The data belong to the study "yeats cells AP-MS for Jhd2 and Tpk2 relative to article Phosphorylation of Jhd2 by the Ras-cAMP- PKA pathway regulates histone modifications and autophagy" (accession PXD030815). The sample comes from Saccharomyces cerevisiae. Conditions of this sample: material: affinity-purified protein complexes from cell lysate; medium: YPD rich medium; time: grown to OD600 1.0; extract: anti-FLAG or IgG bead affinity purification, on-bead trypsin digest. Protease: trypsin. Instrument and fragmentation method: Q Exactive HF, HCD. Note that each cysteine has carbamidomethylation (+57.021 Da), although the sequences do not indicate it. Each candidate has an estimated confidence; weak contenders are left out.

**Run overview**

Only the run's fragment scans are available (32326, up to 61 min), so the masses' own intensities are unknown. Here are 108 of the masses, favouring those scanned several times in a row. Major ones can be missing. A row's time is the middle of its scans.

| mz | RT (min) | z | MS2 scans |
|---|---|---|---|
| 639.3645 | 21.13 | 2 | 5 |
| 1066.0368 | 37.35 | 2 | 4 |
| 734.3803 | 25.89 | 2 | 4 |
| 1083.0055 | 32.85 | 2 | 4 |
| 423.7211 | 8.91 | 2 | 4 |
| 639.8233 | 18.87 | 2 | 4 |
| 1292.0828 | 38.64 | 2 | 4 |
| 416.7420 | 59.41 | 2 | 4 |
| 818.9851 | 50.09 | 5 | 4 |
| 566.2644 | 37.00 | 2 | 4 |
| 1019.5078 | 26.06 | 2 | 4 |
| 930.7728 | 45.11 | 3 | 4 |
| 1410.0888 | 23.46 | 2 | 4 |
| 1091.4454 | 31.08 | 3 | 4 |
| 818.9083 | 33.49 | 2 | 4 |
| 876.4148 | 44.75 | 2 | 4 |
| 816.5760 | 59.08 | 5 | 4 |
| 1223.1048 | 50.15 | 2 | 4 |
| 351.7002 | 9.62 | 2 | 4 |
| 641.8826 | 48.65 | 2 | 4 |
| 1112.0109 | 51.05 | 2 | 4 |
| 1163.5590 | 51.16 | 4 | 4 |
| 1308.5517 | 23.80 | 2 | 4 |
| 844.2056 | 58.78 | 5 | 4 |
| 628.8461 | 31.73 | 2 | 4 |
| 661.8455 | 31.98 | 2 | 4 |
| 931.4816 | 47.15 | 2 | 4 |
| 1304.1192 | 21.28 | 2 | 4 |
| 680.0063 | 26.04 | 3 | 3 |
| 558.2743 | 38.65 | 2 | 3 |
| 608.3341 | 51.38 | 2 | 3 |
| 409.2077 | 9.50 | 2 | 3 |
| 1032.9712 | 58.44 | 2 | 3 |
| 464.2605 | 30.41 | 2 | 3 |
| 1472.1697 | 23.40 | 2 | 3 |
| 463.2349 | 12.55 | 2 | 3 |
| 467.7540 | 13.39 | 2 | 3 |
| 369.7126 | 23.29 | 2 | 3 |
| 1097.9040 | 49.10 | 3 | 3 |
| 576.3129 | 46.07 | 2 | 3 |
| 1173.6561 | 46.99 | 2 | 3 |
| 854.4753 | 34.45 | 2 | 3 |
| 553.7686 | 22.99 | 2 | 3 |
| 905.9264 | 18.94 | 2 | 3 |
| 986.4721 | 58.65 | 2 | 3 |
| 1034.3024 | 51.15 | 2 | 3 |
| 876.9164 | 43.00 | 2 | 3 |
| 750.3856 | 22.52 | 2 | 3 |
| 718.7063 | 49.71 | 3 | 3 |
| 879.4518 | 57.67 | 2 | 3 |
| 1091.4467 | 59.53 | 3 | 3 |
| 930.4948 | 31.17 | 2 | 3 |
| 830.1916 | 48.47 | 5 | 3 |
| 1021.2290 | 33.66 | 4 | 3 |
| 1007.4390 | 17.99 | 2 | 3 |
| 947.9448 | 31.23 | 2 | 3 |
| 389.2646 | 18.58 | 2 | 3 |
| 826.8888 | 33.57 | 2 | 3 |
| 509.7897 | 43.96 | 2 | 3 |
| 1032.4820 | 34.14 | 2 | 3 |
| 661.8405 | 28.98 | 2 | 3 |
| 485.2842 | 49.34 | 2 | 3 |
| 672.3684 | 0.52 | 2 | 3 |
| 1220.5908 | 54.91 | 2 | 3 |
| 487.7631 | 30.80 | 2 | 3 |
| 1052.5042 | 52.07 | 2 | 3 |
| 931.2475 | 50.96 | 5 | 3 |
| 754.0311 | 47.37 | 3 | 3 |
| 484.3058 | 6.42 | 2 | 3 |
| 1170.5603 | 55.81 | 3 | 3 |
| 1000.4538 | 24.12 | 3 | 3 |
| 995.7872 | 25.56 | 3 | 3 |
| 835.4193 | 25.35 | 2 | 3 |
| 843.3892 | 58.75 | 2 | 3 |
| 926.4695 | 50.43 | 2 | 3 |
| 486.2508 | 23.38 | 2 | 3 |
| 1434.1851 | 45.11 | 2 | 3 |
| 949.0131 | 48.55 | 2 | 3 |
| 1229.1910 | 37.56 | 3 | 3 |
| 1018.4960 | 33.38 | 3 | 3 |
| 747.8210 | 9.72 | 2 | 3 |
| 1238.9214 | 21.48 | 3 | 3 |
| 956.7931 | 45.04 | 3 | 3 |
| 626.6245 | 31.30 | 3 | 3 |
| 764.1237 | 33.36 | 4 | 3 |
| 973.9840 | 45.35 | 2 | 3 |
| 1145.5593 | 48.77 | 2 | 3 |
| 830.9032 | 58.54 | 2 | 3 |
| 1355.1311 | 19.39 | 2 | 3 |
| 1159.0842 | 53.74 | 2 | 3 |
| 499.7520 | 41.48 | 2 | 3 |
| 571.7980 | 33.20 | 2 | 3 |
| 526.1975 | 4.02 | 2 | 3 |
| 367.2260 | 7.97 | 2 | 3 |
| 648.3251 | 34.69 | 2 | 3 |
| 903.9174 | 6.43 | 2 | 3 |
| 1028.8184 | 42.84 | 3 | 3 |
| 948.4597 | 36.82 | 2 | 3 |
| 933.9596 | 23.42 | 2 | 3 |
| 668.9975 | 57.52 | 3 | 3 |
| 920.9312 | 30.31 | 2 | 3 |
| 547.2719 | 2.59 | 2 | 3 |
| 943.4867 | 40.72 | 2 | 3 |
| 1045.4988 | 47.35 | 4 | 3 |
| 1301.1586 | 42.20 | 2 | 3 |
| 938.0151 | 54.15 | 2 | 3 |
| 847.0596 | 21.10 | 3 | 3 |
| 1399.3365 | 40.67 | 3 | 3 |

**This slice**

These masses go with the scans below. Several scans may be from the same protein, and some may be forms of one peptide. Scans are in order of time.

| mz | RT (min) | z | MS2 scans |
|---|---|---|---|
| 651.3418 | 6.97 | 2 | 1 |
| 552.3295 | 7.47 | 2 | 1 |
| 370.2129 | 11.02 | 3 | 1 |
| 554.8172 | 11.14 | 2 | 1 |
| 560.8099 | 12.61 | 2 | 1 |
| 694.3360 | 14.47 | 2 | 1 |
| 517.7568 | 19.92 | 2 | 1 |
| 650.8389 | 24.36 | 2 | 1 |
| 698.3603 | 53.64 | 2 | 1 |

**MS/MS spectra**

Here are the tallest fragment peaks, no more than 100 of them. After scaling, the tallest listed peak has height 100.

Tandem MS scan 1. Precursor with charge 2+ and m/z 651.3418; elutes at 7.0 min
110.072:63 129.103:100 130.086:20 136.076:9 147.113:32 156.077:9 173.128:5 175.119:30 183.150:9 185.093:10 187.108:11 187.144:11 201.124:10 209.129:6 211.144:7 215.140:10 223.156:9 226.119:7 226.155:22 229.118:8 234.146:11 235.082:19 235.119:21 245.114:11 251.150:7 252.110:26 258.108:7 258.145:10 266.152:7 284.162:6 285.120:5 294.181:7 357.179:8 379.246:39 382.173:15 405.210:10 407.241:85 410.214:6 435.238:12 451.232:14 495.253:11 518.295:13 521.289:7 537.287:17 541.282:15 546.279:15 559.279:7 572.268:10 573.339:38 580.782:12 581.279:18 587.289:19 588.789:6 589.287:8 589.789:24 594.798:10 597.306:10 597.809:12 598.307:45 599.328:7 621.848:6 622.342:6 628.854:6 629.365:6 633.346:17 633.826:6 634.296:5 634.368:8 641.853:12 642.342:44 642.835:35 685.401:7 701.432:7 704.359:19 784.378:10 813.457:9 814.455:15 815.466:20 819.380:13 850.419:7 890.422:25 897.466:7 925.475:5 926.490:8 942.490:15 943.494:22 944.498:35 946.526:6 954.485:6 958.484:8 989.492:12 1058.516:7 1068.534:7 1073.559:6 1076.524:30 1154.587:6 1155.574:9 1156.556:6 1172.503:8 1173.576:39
Putative IDs:
  KPSVADGELGNSK 0.90
Peak annotations: 129.103 -> y1-H2O | 130.086 -> y1-NH3 | 147.113 -> y1 | 209.129 -> b2-NH3 | 226.155 -> b2 | 234.146 -> y2 | 258.145 -> int(SVA) | 266.152 -> int(PSV-H2O) | 284.162 -> int(PSV) | 357.179 -> int(GELG) | 405.210 -> y4 | 495.253 -> y10++ | 518.295 -> y5 | 587.289 -> y12++ | 642.342 -> p-H2O++ | 642.835 -> p-NH3++ | 704.359 -> y7 | 784.378 -> b8 | 819.380 -> y8 | 890.422 -> y9 | 897.466 -> b9 | 926.490 -> a10 | 954.485 -> b10 | 989.492 -> y10 | 1058.516 -> y11-H2O | 1068.534 -> b11 | 1076.524 -> y11 | 1155.574 -> b12 | 1156.556 -> y12-NH3 | 1173.576 -> y12

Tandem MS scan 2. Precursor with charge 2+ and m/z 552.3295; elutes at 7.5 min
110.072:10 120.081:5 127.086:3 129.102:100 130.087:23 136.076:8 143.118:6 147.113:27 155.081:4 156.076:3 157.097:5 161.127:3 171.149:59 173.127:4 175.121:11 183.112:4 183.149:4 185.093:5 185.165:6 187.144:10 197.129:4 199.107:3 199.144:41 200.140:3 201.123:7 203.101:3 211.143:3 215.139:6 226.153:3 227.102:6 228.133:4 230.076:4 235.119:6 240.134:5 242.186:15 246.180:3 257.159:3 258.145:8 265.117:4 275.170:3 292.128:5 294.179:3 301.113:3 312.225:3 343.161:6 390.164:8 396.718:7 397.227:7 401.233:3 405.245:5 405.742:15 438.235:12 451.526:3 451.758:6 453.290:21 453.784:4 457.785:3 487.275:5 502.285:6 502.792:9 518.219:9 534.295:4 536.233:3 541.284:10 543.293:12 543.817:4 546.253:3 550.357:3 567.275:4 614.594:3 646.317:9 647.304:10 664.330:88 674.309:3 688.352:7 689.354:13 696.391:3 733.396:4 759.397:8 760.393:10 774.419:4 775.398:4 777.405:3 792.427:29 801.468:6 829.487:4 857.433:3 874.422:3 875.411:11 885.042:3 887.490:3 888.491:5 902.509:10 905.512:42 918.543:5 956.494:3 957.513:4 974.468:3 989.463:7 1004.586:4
Putative IDs:
  VVIKPEYQK 0.90
Peak annotations: 129.102 -> y1-H2O | 130.087 -> y1-NH3 | 136.076 -> imm(Y) | 147.113 -> y1 | 171.149 -> a2 | 199.107 -> int(PE-CO) | 199.144 -> b2 | 226.153 -> int(KP) | 227.102 -> int(PE) | 242.186 -> int(IK) | 257.159 -> y2-H2O | 258.145 -> y2-NH3 | 275.170 -> y2 | 292.128 -> int(YQ) | 312.225 -> b3 | 390.164 -> int(PEY) | 396.718 -> y6++ | 438.235 -> y3 | 502.792 -> y8++ | 543.817 -> p-NH3++ | 567.275 -> y4 | 646.317 -> y5-H2O | 647.304 -> y5-NH3 | 664.330 -> y5 | 774.419 -> y6-H2O | 775.398 -> y6-NH3 | 792.427 -> y6 | 829.487 -> b7 | 887.490 -> y7-H2O | 888.491 -> y7-NH3 | 905.512 -> y7 | 1004.586 -> y8

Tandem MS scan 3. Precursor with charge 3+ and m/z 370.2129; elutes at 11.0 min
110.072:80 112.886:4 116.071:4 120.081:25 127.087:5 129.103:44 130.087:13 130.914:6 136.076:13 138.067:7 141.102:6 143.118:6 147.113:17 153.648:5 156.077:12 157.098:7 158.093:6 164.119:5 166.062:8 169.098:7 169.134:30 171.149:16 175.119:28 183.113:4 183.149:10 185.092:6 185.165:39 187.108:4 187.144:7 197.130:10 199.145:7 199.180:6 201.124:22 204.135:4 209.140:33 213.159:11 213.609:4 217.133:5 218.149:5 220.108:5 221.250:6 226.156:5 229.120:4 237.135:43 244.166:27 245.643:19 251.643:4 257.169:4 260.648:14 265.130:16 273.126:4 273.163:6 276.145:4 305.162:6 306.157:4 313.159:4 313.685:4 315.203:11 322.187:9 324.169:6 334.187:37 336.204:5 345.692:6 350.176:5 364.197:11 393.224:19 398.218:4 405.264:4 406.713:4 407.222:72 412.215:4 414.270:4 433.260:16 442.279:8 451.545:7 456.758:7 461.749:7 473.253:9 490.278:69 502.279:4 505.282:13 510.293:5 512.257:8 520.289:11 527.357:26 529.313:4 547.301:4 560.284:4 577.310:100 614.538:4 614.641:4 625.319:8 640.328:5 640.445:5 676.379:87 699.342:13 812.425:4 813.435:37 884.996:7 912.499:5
Putative IDs:
  VPVHVSPAFR 0.99
Peak annotations: 110.072 -> imm(H) | 120.081 -> imm(F) | 141.102 -> int(PA-CO) | 157.098 -> int(SP-CO) | 158.093 -> y1-NH3 | 169.098 -> int(PA) | 169.134 -> a2 | 175.119 -> y1 | 185.092 -> int(SP) | 187.108 -> int(VS) | 197.130 -> b2 | 209.140 -> int(VH-CO) | 217.133 -> b4++ | 237.135 -> int(VH) | 245.643 -> y4++ | 305.162 -> y2-NH3 | 306.157 -> int(HVS-H2O) | 322.187 -> y2 | 324.169 -> int(HVS) | 334.187 -> int(PVH) | 336.204 -> int(VHV) | 393.224 -> y3 | 398.218 -> y7-H2O++ | 405.264 -> a4 | 407.222 -> y7++ | 433.260 -> b4 | 456.758 -> y8++ | 473.253 -> y4-NH3 | 490.278 -> y4 | 505.282 -> y9++ | 520.289 -> int(PVHVS) | 560.284 -> y5-NH3 | 577.310 -> y5 | 676.379 -> y6 | 813.435 -> y7 | 912.499 -> y8

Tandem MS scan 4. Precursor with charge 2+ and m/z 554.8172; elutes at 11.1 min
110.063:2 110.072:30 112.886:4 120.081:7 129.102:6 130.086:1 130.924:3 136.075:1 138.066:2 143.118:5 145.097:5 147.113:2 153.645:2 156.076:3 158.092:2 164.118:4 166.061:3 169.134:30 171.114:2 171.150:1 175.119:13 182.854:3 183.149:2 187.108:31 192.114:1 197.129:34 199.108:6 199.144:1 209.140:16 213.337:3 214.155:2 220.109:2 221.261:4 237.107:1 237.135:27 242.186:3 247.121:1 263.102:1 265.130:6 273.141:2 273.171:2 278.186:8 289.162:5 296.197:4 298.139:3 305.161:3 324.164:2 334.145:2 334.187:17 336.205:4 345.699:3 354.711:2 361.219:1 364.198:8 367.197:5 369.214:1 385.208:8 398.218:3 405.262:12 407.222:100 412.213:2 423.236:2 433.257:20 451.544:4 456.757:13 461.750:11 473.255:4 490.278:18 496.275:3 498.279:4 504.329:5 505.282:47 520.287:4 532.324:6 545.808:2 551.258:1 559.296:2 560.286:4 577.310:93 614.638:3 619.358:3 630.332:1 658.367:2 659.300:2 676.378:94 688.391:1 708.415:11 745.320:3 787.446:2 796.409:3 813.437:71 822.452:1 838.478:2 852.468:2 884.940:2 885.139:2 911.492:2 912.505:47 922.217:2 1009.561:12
The same neutral mass as scan 3, at another charge and at about the same time. Shared peaks include scan 3's y4, y5, y6, y7, y7++, y8, y8++ and y9++.
Putative IDs:
  VPVHVSPAFR 0.99
Peak annotations: 110.072 -> imm(H) | 120.081 -> imm(F) | 158.092 -> y1-NH3 | 169.134 -> a2 | 175.119 -> y1 | 187.108 -> int(VS) | 197.129 -> b2 | 209.140 -> int(VH-CO) | 237.135 -> int(VH) | 278.186 -> b3-H2O | 289.162 -> y5++ | 296.197 -> b3 | 305.161 -> y2-NH3 | 334.187 -> int(PVH) | 336.205 -> int(VHV) | 398.218 -> y7-H2O++ | 405.262 -> a4 | 407.222 -> y7++ | 423.236 -> int(VHVS) | 433.257 -> b4 | 456.757 -> y8++ | 473.255 -> y4-NH3 | 490.278 -> y4 | 496.275 -> y9-H2O++ | 504.329 -> a5 | 505.282 -> y9++ | 520.287 -> int(PVHVS) | 532.324 -> b5 | 545.808 -> p-H2O++ | 559.296 -> y5-H2O | 560.286 -> y5-NH3 | 577.310 -> y5 | 619.358 -> b6 | 658.367 -> y6-H2O | 676.378 -> y6 | 787.446 -> b8 | 796.409 -> y7-NH3 | 813.437 -> y7 | 912.505 -> y8 | 1009.561 -> y9

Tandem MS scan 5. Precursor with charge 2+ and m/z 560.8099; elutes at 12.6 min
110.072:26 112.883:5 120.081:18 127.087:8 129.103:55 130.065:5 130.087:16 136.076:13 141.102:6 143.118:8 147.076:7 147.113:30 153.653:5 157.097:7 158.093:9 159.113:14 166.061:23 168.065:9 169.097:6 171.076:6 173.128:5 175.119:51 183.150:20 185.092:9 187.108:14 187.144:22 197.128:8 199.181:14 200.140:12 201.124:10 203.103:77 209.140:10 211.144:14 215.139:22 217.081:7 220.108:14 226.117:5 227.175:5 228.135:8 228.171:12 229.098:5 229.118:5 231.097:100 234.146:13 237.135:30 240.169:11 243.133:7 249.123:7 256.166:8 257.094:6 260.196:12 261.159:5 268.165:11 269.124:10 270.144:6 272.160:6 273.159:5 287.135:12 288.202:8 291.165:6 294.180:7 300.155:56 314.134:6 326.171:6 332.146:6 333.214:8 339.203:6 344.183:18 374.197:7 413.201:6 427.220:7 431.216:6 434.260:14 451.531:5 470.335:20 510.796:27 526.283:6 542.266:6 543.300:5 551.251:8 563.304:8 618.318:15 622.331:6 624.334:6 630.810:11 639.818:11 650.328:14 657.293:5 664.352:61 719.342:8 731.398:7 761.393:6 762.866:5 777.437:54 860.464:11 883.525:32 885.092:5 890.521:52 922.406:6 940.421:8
Putative IDs:
  TEIITETVSK 0.99
Peak annotations: 129.103 -> y1-H2O | 130.087 -> y1-NH3 | 147.113 -> y1 | 203.103 -> a2 | 231.097 -> b2 | 234.146 -> y2 | 314.134 -> int(TET-H2O) | 326.171 -> b3-H2O | 332.146 -> int(TET) | 333.214 -> y3 | 344.183 -> b3 | 431.216 -> int(TETV) | 434.260 -> y4 | 563.304 -> y5 | 664.352 -> y6 | 777.437 -> y7 | 890.521 -> y8

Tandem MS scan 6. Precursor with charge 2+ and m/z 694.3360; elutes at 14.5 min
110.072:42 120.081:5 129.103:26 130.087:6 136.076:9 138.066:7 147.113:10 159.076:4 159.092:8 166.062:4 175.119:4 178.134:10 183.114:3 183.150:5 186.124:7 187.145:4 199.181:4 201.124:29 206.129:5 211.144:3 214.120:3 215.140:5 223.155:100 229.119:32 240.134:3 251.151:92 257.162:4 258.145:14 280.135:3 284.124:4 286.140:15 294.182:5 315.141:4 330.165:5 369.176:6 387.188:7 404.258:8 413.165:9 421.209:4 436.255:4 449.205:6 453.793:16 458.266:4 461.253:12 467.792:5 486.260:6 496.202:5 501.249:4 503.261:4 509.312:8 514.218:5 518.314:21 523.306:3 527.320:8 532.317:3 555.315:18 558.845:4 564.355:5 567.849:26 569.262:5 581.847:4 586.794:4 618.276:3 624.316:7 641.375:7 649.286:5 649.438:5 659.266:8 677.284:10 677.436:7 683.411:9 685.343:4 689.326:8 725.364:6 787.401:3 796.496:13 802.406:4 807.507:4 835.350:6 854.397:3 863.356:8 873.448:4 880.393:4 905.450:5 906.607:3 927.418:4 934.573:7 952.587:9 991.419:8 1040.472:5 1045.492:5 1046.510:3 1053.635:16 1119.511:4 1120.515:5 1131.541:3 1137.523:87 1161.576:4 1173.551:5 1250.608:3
Putative IDs:
  HLPGEETYWQK 0.99
Peak annotations: 110.072 -> imm(H) | 129.103 -> y1-H2O | 130.087 -> y1-NH3 | 136.076 -> imm(Y) | 147.113 -> y1 | 159.092 -> imm(W) | 183.150 -> int(LP-CO) | 211.144 -> int(LP) | 223.155 -> a2 | 251.151 -> b2 | 257.162 -> y2-H2O | 258.145 -> y2-NH3 | 284.124 -> int(PGE) | 413.165 -> int(PGEE) | 461.253 -> y3 | 514.218 -> int(PGEET) | 569.262 -> y9++ | 624.316 -> y4 | 677.284 -> int(PGEETY) | 725.364 -> y5 | 854.397 -> y6 | 927.418 -> b8 | 1040.472 -> y8 | 1119.511 -> y9-H2O | 1120.515 -> y9-H2O isotope | 1137.523 -> y9 | 1250.608 -> y10

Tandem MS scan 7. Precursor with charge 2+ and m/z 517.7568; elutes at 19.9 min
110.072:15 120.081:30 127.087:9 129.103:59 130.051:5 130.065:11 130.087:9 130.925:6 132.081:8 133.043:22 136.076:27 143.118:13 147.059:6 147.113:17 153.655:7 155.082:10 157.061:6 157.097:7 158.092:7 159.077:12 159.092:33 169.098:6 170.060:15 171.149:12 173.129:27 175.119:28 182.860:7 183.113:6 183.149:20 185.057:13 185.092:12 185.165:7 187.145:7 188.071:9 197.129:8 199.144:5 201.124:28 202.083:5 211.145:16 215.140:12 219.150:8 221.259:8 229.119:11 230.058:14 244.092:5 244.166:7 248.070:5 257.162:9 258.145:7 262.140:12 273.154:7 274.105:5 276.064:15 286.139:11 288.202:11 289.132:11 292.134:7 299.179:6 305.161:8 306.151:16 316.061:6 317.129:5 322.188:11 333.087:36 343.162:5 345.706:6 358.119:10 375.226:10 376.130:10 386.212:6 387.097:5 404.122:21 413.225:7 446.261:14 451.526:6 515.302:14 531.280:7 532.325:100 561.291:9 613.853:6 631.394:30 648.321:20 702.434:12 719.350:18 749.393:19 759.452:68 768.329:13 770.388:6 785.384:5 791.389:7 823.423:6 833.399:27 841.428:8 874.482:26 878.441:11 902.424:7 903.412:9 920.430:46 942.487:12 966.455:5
Putative IDs:
  CDGAVPIFR 0.99
Peak annotations: 120.081 -> imm(F) | 133.043 -> a1 | 158.092 -> y1-NH3 | 175.119 -> y1 | 244.092 -> int(DGA) | 248.070 -> a2 | 276.064 -> b2 | 305.161 -> y2-NH3 | 322.188 -> y2 | 333.087 -> b3 | 343.162 -> int(DGAV) | 376.130 -> a4 | 404.122 -> b4 | 515.302 -> y4-NH3 | 532.325 -> y4 | 631.394 -> y5 | 702.434 -> y6 | 759.452 -> y7 | 874.482 -> y8

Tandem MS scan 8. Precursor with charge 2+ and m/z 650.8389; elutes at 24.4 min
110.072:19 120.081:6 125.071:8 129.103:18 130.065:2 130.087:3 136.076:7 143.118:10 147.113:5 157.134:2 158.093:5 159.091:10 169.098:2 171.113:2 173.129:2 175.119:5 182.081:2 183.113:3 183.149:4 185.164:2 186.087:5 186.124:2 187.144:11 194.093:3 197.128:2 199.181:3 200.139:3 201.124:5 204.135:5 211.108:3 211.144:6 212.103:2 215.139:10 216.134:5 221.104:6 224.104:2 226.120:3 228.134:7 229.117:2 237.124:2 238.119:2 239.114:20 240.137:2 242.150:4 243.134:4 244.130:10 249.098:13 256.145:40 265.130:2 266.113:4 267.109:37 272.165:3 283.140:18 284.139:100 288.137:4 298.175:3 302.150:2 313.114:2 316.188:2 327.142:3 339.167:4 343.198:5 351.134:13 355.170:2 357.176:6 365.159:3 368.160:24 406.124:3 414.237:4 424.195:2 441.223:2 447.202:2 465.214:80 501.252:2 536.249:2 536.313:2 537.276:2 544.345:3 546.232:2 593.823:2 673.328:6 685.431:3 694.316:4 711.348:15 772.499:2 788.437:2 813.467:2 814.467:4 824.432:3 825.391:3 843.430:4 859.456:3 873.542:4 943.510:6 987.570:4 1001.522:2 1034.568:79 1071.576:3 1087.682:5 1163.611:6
Putative IDs:
  HEPLIPFYER 0.98
Peak annotations: 110.072 -> imm(H) | 120.081 -> imm(F) | 136.076 -> imm(Y) | 158.093 -> y1-NH3 | 175.119 -> y1 | 239.114 -> a2 | 249.098 -> b2-H2O | 267.109 -> b2 | 694.316 -> y5-NH3 | 711.348 -> y5 | 824.432 -> y6 | 1034.568 -> y8 | 1163.611 -> y9

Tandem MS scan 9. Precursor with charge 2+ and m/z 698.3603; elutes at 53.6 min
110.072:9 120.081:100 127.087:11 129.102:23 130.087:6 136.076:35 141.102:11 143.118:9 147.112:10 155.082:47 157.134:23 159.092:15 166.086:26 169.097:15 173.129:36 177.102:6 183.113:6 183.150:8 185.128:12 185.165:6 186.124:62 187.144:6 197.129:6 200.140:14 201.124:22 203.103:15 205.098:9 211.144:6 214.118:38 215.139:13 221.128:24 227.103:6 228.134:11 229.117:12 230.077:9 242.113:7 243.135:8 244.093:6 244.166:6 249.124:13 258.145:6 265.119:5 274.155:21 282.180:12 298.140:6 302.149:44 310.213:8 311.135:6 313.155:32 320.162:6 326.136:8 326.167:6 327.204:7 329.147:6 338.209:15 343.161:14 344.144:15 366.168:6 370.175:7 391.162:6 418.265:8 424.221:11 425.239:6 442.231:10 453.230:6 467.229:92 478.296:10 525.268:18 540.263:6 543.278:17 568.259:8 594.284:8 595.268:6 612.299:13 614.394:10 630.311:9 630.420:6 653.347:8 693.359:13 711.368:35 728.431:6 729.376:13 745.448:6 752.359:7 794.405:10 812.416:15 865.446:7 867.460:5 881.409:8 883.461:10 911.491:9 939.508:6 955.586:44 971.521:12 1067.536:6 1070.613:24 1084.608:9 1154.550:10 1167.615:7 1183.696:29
Putative IDs:
  TVPGSSLTSVPGFF 0.95
Peak annotations: 120.081 -> imm(F) | 166.086 -> y1 | 173.129 -> a2 | 183.113 -> b2-H2O | 201.124 -> b2 | 242.113 -> int(PGS) | 302.149 -> int(PGF) | 313.155 -> y2 | 329.147 -> int(PGSS) | 370.175 -> y3 | 424.221 -> b5-H2O | 442.231 -> b5 | 467.229 -> y4 | 543.278 -> int(PGSSLT) | 812.416 -> b9-H2O | 867.460 -> y8 | 911.491 -> b10-H2O

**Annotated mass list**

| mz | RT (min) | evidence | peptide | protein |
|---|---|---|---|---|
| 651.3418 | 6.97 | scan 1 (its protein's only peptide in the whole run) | KPSVADGELGNSK | MTC1 (rests on one peptide) |
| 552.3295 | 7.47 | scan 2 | VVIKPEYQK | PAA1 |
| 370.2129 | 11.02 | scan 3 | VPVHVSPAFR | RPS11A |
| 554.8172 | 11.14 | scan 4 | VPVHVSPAFR | RPS11A |
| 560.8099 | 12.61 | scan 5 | TEIITETVSK | TRR1 |
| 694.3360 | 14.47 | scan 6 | HLPGEETYWQK | TRR1 |
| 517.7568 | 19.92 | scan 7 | CDGAVPIFR | TRR1 (or a close relative) |
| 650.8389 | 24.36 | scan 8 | HEPLIPFYER | PAA1 |
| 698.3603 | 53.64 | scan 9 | TVPGSSLTSVPGFF | TRR1 (or a close relative) |

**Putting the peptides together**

- Scans 2 and 8: 2 peptides of Polyamine N-acetyltransferase 1 (PAA1, Q12447). These scans cover residues 108-116 and 145-154 of its 191 residues.
- Scans 5, 6, 7 and 9: 4 peptides of Thioredoxin reductase 1 (TRR1, P29509). These scans cover residues 80-89, 127-137, 145-153 and 271-284 of its 319 residues. 2 of the peptides could also come from a close relative.